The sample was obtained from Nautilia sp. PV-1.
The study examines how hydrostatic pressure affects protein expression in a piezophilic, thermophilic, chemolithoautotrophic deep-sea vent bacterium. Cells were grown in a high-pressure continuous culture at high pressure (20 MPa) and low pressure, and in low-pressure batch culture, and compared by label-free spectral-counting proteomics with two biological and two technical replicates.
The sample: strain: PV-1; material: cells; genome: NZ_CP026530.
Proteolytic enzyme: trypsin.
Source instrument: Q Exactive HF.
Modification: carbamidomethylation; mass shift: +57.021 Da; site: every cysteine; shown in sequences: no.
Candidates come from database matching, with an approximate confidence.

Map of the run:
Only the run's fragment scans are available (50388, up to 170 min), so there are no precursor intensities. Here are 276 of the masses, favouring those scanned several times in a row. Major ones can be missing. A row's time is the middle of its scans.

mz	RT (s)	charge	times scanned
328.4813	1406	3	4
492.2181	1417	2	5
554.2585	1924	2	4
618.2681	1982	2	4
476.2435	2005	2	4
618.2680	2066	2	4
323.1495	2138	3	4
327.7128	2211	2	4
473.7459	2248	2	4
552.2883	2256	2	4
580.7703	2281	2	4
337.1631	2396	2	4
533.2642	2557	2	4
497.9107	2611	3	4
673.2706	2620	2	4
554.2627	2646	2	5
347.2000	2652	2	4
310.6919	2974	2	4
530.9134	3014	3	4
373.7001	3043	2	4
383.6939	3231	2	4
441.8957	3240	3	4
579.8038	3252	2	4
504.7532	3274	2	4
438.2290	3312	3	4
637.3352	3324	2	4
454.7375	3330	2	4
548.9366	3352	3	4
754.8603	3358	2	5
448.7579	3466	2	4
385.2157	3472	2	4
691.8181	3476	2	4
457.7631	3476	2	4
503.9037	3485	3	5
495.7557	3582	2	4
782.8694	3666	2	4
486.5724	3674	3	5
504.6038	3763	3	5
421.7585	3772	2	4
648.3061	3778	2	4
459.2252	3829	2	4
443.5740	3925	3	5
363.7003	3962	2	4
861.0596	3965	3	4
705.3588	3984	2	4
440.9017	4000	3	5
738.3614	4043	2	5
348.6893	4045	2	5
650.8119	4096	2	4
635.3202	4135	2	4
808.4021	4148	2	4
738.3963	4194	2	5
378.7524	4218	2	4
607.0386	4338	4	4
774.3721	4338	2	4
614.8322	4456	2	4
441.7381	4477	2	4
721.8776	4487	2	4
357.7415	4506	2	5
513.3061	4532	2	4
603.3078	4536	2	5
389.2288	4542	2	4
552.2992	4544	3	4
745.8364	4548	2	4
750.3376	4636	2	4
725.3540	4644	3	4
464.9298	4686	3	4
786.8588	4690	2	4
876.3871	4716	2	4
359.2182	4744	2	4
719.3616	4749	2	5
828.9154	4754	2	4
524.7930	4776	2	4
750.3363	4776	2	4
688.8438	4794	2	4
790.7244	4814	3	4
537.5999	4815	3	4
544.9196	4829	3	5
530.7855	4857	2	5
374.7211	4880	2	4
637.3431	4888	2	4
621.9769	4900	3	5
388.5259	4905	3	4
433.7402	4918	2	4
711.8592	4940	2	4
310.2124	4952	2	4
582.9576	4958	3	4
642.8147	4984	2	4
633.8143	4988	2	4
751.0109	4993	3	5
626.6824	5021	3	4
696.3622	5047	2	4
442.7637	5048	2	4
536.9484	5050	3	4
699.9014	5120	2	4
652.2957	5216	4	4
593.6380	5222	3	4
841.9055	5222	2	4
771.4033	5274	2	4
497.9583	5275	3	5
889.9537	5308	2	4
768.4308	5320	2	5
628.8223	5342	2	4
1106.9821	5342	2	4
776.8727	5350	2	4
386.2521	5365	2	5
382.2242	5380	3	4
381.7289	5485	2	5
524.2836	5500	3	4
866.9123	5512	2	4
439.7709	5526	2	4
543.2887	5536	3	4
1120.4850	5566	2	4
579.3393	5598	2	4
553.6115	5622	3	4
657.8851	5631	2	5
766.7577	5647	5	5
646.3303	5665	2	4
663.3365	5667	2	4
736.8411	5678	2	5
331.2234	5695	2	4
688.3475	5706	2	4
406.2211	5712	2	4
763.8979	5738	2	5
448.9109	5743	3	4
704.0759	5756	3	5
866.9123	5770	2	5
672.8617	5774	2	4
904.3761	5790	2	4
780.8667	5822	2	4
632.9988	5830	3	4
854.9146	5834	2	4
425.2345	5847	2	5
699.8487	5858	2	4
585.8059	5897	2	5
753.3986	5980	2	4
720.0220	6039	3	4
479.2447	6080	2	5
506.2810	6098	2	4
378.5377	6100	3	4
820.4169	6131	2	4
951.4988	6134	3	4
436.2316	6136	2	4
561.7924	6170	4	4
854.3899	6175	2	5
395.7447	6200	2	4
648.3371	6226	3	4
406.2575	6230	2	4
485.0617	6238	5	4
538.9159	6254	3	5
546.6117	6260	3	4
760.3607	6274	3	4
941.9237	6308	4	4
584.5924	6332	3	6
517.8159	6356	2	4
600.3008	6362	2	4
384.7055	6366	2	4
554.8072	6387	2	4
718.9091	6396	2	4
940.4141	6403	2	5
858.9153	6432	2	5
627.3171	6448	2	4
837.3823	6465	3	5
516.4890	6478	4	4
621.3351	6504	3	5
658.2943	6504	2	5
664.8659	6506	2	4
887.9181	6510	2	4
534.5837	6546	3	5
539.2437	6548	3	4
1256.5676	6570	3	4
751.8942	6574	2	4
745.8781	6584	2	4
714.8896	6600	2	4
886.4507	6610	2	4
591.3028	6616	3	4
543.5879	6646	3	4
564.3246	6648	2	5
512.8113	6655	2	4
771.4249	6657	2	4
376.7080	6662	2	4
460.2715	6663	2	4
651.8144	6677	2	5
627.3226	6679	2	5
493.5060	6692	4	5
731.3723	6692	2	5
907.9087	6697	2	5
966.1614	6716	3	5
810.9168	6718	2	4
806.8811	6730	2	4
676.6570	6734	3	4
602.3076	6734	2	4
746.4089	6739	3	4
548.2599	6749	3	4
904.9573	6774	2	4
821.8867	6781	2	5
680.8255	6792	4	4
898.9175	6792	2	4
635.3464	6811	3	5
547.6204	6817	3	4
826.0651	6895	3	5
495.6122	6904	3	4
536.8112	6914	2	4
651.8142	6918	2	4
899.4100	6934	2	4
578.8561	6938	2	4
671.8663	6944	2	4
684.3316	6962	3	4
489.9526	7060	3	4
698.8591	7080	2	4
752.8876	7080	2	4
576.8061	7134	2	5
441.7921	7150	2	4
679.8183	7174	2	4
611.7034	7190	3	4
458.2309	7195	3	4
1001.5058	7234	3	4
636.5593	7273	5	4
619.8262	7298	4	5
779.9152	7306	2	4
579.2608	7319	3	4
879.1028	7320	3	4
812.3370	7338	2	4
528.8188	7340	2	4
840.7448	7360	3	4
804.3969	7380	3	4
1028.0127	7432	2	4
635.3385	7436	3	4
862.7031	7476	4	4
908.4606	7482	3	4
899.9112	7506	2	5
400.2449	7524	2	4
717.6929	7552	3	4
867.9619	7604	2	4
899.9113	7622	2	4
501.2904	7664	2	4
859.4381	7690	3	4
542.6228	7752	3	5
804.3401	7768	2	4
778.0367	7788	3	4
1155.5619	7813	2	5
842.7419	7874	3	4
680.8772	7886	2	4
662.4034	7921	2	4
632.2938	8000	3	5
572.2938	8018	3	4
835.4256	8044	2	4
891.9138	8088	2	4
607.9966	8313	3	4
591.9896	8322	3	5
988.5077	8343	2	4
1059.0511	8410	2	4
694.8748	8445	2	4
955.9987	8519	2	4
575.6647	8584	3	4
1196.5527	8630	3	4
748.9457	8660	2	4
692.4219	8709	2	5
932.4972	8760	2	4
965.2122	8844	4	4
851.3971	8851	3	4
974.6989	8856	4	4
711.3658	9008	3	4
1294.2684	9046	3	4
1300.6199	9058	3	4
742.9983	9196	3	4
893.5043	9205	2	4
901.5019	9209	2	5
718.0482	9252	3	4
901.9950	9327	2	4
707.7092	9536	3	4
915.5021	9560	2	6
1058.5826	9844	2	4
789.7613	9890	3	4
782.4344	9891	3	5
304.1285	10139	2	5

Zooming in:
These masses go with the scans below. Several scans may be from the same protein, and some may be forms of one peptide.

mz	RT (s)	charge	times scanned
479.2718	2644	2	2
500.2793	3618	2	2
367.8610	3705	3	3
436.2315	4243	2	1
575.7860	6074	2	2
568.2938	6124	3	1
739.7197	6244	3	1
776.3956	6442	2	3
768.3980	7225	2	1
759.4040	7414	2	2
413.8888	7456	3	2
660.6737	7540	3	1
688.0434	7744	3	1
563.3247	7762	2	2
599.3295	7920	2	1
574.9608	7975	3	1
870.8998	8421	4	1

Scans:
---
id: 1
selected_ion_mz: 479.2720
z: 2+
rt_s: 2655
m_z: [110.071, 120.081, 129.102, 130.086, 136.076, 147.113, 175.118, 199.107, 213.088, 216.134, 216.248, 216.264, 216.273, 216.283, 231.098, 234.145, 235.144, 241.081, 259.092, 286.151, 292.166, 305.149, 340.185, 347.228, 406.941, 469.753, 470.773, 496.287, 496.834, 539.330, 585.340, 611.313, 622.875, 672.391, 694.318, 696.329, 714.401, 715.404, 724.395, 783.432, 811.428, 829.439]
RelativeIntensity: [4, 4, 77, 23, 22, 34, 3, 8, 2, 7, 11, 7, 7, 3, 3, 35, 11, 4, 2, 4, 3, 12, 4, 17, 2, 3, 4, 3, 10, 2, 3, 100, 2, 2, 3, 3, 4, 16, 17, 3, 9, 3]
What it could be:
- REPLDISK (99%)
Explained peaks:
mz,ion
129.102,y1-H2O
130.086,y1-NH3
147.113,y1
216.134,y2-H2O
234.145,y2
286.151,b2
340.185,int EPL
347.228,y3
496.287,b4
611.313,b5
672.391,y6
724.395,b6
783.432,a7
811.428,b7

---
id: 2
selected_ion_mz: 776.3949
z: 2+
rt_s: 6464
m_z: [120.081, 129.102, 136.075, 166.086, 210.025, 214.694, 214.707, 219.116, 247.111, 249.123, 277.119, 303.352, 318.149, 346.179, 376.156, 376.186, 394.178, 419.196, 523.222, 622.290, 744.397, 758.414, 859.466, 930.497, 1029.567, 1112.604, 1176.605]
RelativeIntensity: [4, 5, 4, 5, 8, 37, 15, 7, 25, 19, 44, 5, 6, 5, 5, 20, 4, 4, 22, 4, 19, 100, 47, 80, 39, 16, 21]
What it could be:
- FEVM[Oxidation]VATPTLSNAR (90%)
Explained peaks:
mz,ion
120.081,imm F
219.116,int VM[Oxidation]-CO
247.111,int VM[Oxidation]
249.123,a2
277.119,b2
318.149,int M[Oxidation]VA
346.179,int VM[Oxidation]V
376.156,int EVM[Oxidation]
376.186,b3
419.196,int M[Oxidation]VAT
523.222,b4
622.290,b5
744.397,parent-CH4SO 2+
758.414,y7
859.466,y8
930.497,y9
1029.567,y10
1112.604,y11-CH4SO
1176.605,y11

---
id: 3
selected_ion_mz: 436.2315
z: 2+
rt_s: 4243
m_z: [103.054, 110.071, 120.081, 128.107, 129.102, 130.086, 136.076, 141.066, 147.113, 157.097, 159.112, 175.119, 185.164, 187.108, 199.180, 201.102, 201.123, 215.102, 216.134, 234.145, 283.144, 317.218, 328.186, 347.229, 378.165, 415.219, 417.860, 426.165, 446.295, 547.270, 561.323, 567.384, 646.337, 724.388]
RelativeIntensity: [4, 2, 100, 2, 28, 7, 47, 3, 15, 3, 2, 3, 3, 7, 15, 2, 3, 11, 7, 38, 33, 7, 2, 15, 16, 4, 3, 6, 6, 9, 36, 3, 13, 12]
What it could be:
- FYDVISK (99%)
Explained peaks:
mz,ion
120.081,imm F
129.102,y1-H2O
130.086,y1-NH3
136.076,imm Y
147.113,y1
187.108,int DV-CO
201.123,int IS
215.102,int DV
216.134,y2-H2O
234.145,y2
283.144,a2
328.186,int DVI
347.229,y3
378.165,int YDV
415.219,int DVIS
426.165,b3
446.295,y4
561.323,y5
724.388,y6

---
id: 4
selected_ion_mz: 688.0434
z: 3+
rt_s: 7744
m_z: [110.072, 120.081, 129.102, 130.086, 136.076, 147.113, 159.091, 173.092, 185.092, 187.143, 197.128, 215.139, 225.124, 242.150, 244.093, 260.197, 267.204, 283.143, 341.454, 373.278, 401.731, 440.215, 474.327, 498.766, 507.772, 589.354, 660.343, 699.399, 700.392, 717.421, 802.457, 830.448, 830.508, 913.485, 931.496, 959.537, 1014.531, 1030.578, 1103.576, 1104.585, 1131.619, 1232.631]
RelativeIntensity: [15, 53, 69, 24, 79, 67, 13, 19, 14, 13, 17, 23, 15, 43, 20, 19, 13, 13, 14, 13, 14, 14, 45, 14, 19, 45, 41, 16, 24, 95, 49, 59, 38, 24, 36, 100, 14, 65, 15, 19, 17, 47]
What it could be:
- LQFRDGITTAEIQDTLIK (99%)
Explained peaks:
mz,ion
120.081,imm F
129.102,y1-H2O
130.086,y1-NH3
147.113,y1
173.092,int TA
187.143,y3 2+
197.128,int IT-H2O
215.139,int IT
225.124,b2-NH3
242.150,b2
244.093,int QD
260.197,y2
373.278,y3
474.327,y4
507.772,b9-H2O 2+
589.354,y5
660.343,b5
699.399,y6-H2O
700.392,y6-NH3
717.421,y6
802.457,a7
830.448,b7
830.508,y7
913.485,b8-H2O
931.496,b8
959.537,y8
1014.531,b9-H2O
1030.578,y9
1103.576,b10
1104.585,b10 iso1
1131.619,y10
1232.631,b11

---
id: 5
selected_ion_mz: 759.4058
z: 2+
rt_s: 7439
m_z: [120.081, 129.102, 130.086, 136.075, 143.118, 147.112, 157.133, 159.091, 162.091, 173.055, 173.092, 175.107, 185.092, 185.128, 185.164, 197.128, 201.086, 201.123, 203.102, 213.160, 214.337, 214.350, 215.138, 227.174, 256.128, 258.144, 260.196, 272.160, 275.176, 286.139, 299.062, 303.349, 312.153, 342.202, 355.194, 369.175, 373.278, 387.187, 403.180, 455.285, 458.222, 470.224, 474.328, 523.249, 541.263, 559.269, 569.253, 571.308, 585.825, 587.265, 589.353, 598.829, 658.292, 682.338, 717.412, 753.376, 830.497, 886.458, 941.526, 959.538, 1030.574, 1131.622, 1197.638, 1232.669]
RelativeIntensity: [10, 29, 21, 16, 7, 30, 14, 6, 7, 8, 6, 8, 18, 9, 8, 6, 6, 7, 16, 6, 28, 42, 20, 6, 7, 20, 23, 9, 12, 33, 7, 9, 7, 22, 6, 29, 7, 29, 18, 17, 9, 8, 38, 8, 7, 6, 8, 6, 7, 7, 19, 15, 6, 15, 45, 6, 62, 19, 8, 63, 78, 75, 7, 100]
Against scan 4, the neutral mass is about 544.31 Da lighter. Recurring here: scan 4's y3, y4, y5, y6, y7, y8, y9 and y10. Moved by the same mass: that scan's b7 to 286.139 (b3 here), b8 to 387.187 (b4 here), b10 to 559.269 (b6 here).
What it could be:
- DGITTAEIQDTLIK (99%)
Explained peaks:
mz,ion
129.102,y1-H2O
130.086,y1-NH3
147.112,y1
173.055,b2
173.092,int TA
175.107,int TT-CO
185.092,int TT-H2O
197.128,int IT-H2O
201.086,int AE
203.102,int TT
215.138,int IT
227.174,int LI
258.144,a3
260.196,y2
272.160,int GIT
286.139,b3
369.175,b4-H2O
373.278,y3
387.187,b4
403.180,int TTAE
458.222,int IQDT
470.224,b5-H2O
474.328,y4
541.263,b6-H2O
559.269,b6
589.353,y5
717.412,y6
830.497,y7
941.526,y8-H2O
959.538,y8
1030.574,y9
1131.622,y10
1232.669,y11

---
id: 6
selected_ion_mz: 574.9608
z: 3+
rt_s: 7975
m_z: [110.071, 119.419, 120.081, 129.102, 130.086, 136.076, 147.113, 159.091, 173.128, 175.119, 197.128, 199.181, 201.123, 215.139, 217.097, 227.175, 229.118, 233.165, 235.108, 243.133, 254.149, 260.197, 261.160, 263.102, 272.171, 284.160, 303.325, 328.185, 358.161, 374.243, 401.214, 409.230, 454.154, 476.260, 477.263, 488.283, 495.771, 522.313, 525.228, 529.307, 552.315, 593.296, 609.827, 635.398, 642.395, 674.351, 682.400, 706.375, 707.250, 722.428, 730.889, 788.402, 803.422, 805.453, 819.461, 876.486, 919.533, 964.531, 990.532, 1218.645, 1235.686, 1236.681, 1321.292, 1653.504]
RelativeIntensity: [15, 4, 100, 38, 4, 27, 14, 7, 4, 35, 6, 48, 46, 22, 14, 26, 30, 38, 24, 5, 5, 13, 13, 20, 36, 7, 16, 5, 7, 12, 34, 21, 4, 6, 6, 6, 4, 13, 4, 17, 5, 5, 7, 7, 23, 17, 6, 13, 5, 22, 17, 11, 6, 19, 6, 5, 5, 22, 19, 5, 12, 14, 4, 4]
What it could be: unknown

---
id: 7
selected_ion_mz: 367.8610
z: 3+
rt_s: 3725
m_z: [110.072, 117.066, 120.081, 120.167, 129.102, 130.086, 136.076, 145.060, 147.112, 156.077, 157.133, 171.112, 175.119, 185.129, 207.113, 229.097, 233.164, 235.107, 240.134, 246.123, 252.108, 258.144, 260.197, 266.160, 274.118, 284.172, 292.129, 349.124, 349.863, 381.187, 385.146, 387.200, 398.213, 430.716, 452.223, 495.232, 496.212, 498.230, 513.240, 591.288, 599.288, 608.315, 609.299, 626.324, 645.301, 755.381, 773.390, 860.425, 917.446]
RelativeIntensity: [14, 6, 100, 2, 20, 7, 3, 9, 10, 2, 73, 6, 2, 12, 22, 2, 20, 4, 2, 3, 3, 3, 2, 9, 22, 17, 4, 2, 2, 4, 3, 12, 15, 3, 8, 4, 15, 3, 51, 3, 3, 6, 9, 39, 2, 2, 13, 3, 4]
What it could be:
- ALGSFIDNHK (99%)
Explained peaks:
mz,ion
110.072,imm H
117.066,int GS-CO
120.081,imm F
129.102,y1-H2O
130.086,y1-NH3
145.060,int GS
147.112,y1
157.133,a2
171.112,int LG
185.129,b2
207.113,int SF-CO
235.107,int SF
240.134,int LGS-H2O
252.108,int NH
258.144,int LGS
266.160,y2-H2O
274.118,int GSF-H2O
284.172,y2
292.129,int GSF
381.187,y3-NH3
387.200,y6 2+
398.213,y3
430.716,y7 2+
495.232,y4-H2O
496.212,y4-NH3
513.240,y4
608.315,y5-H2O
609.299,y5-NH3
626.324,y5
755.381,y6-H2O
773.390,y6
860.425,y7
917.446,y8

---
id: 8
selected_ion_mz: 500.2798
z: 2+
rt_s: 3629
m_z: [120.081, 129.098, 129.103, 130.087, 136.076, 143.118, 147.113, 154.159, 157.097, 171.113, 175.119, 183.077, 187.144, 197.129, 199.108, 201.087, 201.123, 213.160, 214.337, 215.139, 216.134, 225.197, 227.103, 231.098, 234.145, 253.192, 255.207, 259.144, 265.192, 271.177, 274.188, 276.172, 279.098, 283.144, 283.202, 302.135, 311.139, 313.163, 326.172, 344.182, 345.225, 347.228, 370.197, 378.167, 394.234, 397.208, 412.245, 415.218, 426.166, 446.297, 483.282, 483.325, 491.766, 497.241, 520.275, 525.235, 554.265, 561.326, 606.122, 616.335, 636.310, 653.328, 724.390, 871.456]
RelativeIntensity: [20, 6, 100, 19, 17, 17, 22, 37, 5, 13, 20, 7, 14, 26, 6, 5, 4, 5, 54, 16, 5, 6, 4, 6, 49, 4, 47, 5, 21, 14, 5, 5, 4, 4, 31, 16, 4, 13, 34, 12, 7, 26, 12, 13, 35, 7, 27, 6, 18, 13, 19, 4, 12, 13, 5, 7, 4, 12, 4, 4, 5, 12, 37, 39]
Relative to scan 3, the neutral mass is about 128.10 Da heavier. Shared peaks include scan 3's y1, y2, y3, y4, y5 and y6. Shifted by that mass: scan 3's b3 to 554.265 (b4 here).
What it could be:
- KFYDVISK (99%)
Explained peaks:
mz,ion
120.081,imm F
129.103,y1-H2O
130.087,y1-NH3
136.076,imm Y
147.113,y1
215.139,y4-NH3 2+
216.134,y2-H2O
234.145,y2
259.144,b2-NH3
276.172,b2
347.228,y3
378.167,int YDV
415.218,int DVIS
426.166,int FYD
446.297,y4
491.766,parent-NH3 2+
525.235,int FYDV
554.265,b4
561.326,y5
636.310,b5-NH3
653.328,b5
724.390,y6
871.456,y7

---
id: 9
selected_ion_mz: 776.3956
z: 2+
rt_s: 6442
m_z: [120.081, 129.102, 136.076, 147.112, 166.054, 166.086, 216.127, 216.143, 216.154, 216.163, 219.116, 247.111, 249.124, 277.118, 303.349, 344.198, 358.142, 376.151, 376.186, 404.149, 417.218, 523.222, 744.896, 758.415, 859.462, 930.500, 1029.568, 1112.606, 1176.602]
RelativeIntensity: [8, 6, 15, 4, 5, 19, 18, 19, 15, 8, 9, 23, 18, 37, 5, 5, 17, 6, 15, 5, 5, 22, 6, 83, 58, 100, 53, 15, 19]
Same precursor as scan 2 and at about the same time. The peaks in common include scan 2's b2, b3, b4, y7, y8, y9, y10 and y11.
What it could be:
- FEVM[Oxidation]VATPTLSNAR (90%)
Explained peaks:
mz,ion
120.081,imm F
219.116,int VM[Oxidation]-CO
247.111,int VM[Oxidation]
249.124,a2
277.118,b2
358.142,int EVM[Oxidation]-H2O
376.151,int EVM[Oxidation]
376.186,b3
417.218,int VM[Oxidation]VA
523.222,b4
758.415,y7
859.462,y8
930.500,y9
1029.568,y10
1112.606,y11-CH4SO
1176.602,y11

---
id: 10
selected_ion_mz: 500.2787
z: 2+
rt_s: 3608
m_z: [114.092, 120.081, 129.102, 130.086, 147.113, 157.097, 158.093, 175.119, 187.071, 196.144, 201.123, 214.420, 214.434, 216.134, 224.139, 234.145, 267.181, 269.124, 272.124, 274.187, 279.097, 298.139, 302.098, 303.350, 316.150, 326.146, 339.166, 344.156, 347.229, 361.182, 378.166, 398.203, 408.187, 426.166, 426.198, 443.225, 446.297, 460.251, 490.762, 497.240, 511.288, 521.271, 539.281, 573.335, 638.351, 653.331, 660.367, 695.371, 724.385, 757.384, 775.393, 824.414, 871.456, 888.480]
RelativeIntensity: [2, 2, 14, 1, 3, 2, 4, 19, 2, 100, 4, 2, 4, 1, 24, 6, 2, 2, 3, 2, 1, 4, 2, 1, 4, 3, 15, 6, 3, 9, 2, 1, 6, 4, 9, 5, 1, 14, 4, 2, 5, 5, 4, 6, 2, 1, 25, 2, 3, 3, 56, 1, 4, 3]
The same precursor as scan 8 and at about the same time. The peaks in common include that scan's b5, y1, y2, y3, y4, y6 and y7.
What it could be:
- KFYDVISK (90%)
Explained peaks:
mz,ion
120.081,imm F
129.102,y1-H2O
130.086,y1-NH3
147.113,y1
216.134,y2-H2O
234.145,y2
347.229,y3
446.297,y4
653.331,b5
724.385,y6
871.456,y7

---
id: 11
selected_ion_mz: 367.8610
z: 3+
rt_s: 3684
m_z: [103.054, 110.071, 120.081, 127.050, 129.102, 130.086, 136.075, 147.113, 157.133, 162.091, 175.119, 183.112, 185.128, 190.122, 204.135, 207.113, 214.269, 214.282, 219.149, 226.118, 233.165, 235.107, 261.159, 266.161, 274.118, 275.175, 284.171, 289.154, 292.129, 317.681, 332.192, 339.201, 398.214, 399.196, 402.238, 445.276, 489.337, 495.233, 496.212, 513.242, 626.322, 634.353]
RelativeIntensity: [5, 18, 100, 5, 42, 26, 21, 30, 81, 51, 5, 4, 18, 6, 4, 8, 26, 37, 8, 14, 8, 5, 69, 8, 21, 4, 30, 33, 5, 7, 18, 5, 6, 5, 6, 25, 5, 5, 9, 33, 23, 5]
Same precursor as scan 7. The peaks in common include that scan's b2, y1, y2, y3, y4 and y5.
What it could be:
- ALGSFIDNHK (99%)
Explained peaks:
mz,ion
110.071,imm H
120.081,imm F
129.102,y1-H2O
130.086,y1-NH3
147.113,y1
157.133,a2
185.128,b2
207.113,int SF-CO
233.165,int FI-CO
235.107,int SF
261.159,int FI
266.161,y2-H2O
274.118,int GSF-H2O
284.171,y2
292.129,int GSF
398.214,y3
495.233,y4-H2O
496.212,y4-NH3
513.242,y4
626.322,y5

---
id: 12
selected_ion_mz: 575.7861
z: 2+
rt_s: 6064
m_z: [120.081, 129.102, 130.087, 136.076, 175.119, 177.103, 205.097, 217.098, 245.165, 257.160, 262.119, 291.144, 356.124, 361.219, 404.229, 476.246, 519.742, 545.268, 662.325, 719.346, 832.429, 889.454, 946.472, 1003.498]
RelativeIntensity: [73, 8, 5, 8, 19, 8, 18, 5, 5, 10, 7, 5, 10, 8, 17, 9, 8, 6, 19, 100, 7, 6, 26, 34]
What it could be:
- FGGGIGWDVSR (99%)
Explained peaks:
mz,ion
120.081,imm F
175.119,y1
177.103,a2
205.097,b2
262.119,b3
361.219,y3
476.246,y4
662.325,y5
719.346,y6
832.429,y7
889.454,y8
946.472,y9
1003.498,y10

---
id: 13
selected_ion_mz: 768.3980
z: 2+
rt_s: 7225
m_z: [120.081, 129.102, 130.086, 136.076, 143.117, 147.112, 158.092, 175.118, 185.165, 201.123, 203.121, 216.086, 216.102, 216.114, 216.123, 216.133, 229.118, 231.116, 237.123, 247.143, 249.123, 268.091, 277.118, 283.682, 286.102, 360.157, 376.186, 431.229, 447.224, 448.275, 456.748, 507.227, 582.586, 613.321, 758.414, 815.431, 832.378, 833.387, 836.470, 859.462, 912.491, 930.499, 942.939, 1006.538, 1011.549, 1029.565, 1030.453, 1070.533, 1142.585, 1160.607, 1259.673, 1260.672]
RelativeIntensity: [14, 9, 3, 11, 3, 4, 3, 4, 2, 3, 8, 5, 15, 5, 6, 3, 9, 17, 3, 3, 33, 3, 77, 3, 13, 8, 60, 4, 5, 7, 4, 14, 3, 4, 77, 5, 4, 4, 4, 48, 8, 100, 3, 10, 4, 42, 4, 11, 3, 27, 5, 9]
Against scan 2, the neutral mass is about 15.99 Da lighter. The peaks in common include scan 2's b2, b3, y7, y8, y9 and y10. Moved by the same mass: scan 2's b4 to 507.227, y11 to 1160.607.
What it could be:
- FEVMVATPTLSNAR (99%)
Explained peaks:
mz,ion
120.081,imm F
158.092,y1-NH3
175.118,y1
201.123,int LS
203.121,int VM-CO
229.118,int EV
231.116,int VM
249.123,a2
277.118,b2
360.157,int EVM
376.186,b3
456.748,y9-H2O 2+
507.227,b4
758.414,y7
859.462,y8
912.491,y9-H2O
930.499,y9
1011.549,y10-H2O
1029.565,y10
1160.607,y11
1259.673,y12

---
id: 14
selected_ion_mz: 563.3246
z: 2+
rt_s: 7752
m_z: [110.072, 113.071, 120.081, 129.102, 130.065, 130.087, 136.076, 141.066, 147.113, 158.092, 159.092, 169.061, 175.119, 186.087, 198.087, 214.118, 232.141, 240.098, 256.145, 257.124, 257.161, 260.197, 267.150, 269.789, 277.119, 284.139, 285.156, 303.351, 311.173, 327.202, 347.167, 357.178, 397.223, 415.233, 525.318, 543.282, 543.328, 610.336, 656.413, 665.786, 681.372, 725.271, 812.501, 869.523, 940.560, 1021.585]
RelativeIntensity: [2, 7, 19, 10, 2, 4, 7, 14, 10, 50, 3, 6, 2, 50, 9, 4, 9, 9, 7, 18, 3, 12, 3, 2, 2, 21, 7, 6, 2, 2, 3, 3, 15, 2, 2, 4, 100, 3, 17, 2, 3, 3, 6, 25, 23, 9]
What it could be:
- NAAGGVIPWLK (99%)
Explained peaks:
mz,ion
129.102,y1-H2O
130.087,y1-NH3
147.113,y1
158.092,a2
159.092,imm W
169.061,b2-NH3
186.087,b2
214.118,int GGV
240.098,b3-NH3
256.145,int PW-CO
257.124,b3
260.197,y2
284.139,int PW
285.156,int AGGV
327.202,int GGVI
397.223,int IPW
525.318,y4-H2O
543.328,y4
656.413,y5
812.501,y7
869.523,y8
940.560,y9

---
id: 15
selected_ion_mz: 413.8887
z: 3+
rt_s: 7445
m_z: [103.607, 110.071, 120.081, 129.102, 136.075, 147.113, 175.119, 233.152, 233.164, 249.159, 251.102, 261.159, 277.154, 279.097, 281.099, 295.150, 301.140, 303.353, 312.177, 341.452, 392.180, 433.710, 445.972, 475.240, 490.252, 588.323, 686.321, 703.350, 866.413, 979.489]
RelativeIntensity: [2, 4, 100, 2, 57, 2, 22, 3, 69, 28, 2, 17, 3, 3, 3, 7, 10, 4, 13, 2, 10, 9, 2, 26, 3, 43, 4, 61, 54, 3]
What it could be:
- LFLYDLYHR (99%)
Explained peaks:
mz,ion
110.071,imm H
120.081,imm F
136.075,imm Y
175.119,y1
233.164,a2
249.159,int LY-CO
251.102,int YD-CO
261.159,b2
277.154,int LY
279.097,int YD
295.150,y2-NH3
312.177,y2
392.180,int LYD
433.710,y6 2+
475.240,y3
490.252,y7 2+
588.323,y4
686.321,y5-NH3
703.350,y5
866.413,y6
979.489,y7

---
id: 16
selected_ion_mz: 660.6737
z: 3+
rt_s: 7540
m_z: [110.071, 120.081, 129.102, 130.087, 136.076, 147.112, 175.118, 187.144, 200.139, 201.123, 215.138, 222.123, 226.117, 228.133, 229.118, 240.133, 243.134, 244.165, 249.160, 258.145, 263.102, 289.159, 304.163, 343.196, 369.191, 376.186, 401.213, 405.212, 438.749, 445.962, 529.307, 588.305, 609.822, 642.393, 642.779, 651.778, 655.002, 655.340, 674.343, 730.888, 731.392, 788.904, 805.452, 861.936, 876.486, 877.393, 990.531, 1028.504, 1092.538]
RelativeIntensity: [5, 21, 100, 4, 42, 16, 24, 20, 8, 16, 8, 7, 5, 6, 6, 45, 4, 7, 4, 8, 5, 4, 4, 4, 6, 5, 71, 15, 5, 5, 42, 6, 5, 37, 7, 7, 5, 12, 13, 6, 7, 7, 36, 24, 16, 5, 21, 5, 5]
What it could be: no peptide assigned

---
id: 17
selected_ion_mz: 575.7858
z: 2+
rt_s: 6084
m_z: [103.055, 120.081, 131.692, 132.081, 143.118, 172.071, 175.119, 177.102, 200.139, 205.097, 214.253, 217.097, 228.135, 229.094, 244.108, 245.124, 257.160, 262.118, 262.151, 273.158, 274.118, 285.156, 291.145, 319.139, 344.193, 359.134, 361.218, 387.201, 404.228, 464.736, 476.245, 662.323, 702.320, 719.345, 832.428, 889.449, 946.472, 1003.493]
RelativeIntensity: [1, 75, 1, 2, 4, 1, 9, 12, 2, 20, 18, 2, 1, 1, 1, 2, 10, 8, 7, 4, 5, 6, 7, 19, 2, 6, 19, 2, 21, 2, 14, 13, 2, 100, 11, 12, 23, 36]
Same precursor as scan 12 and at about the same time. The peaks in common include that scan's y3, y4, y5, y6, y7, y8, y9 and y10.
What it could be:
- FGGGIGWDVSR (99%)
Explained peaks:
mz,ion
120.081,imm F
172.071,int GGG
175.119,y1
177.102,a2
205.097,b2
228.135,int GGI
244.108,b3-H2O
245.124,y2-NH3
262.118,b3
262.151,y2
285.156,int GGGI
291.145,a4
319.139,b4
344.193,y3-NH3
359.134,int GWD
361.218,y3
464.736,y9-H2O 2+
476.245,y4
662.323,y5
702.320,y6-NH3
719.345,y6
832.428,y7
889.449,y8
946.472,y9
1003.493,y10

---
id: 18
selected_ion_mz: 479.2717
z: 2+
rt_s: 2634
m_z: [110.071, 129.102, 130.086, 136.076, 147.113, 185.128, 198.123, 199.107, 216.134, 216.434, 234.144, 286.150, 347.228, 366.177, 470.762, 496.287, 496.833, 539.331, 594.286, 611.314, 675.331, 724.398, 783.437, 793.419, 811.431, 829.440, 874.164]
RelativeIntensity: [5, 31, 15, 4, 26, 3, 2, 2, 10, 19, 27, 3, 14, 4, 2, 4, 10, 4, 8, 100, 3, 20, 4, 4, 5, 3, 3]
The same precursor as scan 1 and at about the same time. The peaks in common include that scan's b2, b4, b5, b6, b7, y1, y2 and y3.
What it could be:
- REPLDISK (99%)
Explained peaks:
mz,ion
129.102,y1-H2O
130.086,y1-NH3
147.113,y1
216.134,y2-H2O
234.144,y2
286.150,b2
347.228,y3
366.177,b3-NH3
470.762,parent-NH3 2+
496.287,b4
594.286,b5-NH3
611.314,b5
724.398,b6
783.437,a7
793.419,b7-H2O
811.431,b7

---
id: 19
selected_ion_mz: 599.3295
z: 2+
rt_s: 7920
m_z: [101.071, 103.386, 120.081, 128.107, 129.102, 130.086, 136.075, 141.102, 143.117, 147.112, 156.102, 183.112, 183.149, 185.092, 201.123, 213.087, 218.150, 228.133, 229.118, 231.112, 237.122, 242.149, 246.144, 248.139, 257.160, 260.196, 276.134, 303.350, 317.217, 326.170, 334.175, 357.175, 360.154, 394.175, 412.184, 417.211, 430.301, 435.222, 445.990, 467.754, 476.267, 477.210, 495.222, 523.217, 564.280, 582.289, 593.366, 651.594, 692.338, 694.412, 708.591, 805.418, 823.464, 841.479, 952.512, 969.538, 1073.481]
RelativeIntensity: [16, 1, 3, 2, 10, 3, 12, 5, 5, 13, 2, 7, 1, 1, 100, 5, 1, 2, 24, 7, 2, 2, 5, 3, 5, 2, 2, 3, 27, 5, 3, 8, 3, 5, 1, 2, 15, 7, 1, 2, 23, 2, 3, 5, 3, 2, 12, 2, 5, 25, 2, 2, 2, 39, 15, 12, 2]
What it could be:
- DLQFTYLGIK (99%)
Explained peaks:
mz,ion
101.071,imm Q
120.081,imm F
129.102,y1-H2O
130.086,y1-NH3
136.075,imm Y
147.112,y1
201.123,a2
229.118,b2
242.149,int LQ
248.139,int QF-CO
260.196,y2
276.134,int QF
317.217,y3
334.175,int YLG
357.175,b3
394.175,int FTY-H2O
412.184,int FTY
430.301,y4
435.222,int TYLG
476.267,y8-H2O 2+
593.366,y5
694.412,y6
823.464,y7-H2O
841.479,y7
952.512,y8-NH3
969.538,y8

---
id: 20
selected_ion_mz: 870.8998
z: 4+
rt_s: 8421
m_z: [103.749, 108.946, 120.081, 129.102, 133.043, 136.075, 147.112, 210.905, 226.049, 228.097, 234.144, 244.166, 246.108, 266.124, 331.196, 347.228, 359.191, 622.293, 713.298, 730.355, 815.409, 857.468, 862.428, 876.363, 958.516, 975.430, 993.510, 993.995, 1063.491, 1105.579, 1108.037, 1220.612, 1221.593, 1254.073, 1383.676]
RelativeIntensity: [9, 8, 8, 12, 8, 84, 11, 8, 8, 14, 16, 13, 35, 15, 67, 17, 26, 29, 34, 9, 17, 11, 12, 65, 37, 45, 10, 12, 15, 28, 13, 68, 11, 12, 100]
What it could be:
- HQLSSCYVGSM[Oxidation]NDNIEGIFDDFKEM[Oxidation]ALLSK (90%)
Explained peaks:
mz,ion
120.081,imm F
129.102,y1-H2O
133.043,imm C(cam)
136.075,imm Y
147.112,y1
234.144,y2
266.124,b2
347.228,y3
713.298,b6
730.355,y12 2+
815.409,y14 2+
876.363,b7
975.430,b8
1108.037,y19 2+

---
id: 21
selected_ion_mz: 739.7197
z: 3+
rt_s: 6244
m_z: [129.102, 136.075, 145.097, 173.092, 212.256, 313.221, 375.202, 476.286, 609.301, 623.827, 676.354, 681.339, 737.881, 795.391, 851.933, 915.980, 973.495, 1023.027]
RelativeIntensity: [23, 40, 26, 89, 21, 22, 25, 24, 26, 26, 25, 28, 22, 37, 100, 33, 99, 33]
What it could be:
- TAVDKIDIDRPNWNYVAAR (90%)
Explained peaks:
mz,ion
136.075,imm Y
145.097,a2
173.092,b2
623.827,y10 2+
681.339,y11 2+
737.881,y12 2+
795.391,y13 2+
851.933,y14 2+
915.980,y15 2+
973.495,y16 2+
1023.027,y17 2+

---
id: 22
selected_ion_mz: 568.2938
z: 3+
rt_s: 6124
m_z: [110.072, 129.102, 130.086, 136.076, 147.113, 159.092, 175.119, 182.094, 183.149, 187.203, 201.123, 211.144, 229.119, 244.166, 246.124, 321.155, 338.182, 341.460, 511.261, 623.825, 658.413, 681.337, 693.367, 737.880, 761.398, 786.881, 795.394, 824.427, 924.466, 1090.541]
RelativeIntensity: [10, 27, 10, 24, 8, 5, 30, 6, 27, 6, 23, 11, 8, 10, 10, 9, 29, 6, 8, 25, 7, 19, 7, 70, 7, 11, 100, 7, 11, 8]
Against scan 21, the neutral mass is about 514.28 Da lighter. The peaks in common include scan 21's y10 2+, y11 2+, y12 2+ and y13 2+.
What it could be:
- IDIDRPNWNYVAAR (99%)
Explained peaks:
mz,ion
136.076,imm Y
159.092,imm W
175.119,y1
201.123,a2
229.119,b2
623.825,y10 2+
681.337,y11 2+
693.367,y6
737.880,y12 2+
786.881,y13-NH3 2+
795.394,y13 2+
824.427,b7
1090.541,y9

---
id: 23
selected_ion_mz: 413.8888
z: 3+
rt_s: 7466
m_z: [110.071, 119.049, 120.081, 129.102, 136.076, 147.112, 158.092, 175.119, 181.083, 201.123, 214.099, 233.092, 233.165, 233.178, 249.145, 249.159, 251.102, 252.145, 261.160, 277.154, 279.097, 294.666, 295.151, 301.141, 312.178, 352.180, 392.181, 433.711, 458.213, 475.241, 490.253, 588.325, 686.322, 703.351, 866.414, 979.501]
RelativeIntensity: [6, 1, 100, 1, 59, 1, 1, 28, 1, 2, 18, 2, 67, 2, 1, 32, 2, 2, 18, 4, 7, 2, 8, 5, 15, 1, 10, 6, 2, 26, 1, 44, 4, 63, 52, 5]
The same precursor as scan 15 and at about the same time. The peaks in common include scan 15's y2, y3, y4, y5, y6, y6 2+, y7 and y7 2+.
What it could be:
- LFLYDLYHR (99%)
Explained peaks:
mz,ion
110.071,imm H
120.081,imm F
136.076,imm Y
158.092,y1-NH3
175.119,y1
233.165,a2
249.159,int LY-CO
251.102,int YD-CO
261.160,b2
277.154,int LY
279.097,int YD
294.666,y4 2+
295.151,y2-NH3
312.178,y2
352.180,y5 2+
392.181,int LYD
433.711,y6 2+
458.213,y3-NH3
475.241,y3
490.253,y7 2+
588.325,y4
686.322,y5-NH3
703.351,y5
866.414,y6
979.501,y7

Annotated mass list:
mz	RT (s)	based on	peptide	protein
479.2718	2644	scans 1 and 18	REPLDISK	Ribonucleoside-diphosphate reductase (B9L868)
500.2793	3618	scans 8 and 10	KFYDVISK	Ribonucleoside-diphosphate reductase (B9L868)
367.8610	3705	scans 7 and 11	ALGSFIDNHK	Ribonucleoside-diphosphate reductase (B9L868)
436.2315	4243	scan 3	FYDVISK	Ribonucleoside-diphosphate reductase (B9L868)
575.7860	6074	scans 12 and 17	FGGGIGWDVSR	Ribonucleoside-diphosphate reductase (B9L868)
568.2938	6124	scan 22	IDIDRPNWNYVAAR	Ribonucleoside-diphosphate reductase (B9L868)
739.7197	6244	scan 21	TAVDKIDIDRPNWNYVAAR	Ribonucleoside-diphosphate reductase (B9L868)
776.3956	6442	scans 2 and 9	FEVM[Oxidation]VATPTLSNAR	Ribonucleoside-diphosphate reductase (B9L868)
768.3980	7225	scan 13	FEVMVATPTLSNAR	Ribonucleoside-diphosphate reductase (B9L868)
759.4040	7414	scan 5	DGITTAEIQDTLIK	Ribonucleoside-diphosphate reductase (B9L868)
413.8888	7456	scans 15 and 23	LFLYDLYHR	Ribonucleoside-diphosphate reductase (B9L868)
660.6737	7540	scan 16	unassigned	-
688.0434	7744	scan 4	LQFRDGITTAEIQDTLIK	Ribonucleoside-diphosphate reductase (B9L868)
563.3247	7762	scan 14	NAAGGVIPWLK	Ribonucleoside-diphosphate reductase (B9L868)
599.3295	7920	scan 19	DLQFTYLGIK	Ribonucleoside-diphosphate reductase (B9L868)
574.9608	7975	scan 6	unassigned	-
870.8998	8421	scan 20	HQLSSCYVGSM[Oxidation]NDNIEGIFDDFKEM[Oxidation]ALLSK	Ribonucleoside-diphosphate reductase (B9L868)

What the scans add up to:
- Scans 1, 2, 3, 4, 5, 7, 8, 9, 10, 11, 12, 13, 14, 15, 17, 18, 19, 20, 21, 22 and 23: 14 peptides of Ribonucleoside-diphosphate reductase (NAMH_0403, B9L868, Nautilia profundicola). These scans cover residues 14-21, 47-92, 137-146, 208-229, 233-273 and 276-296 of its 812 residues.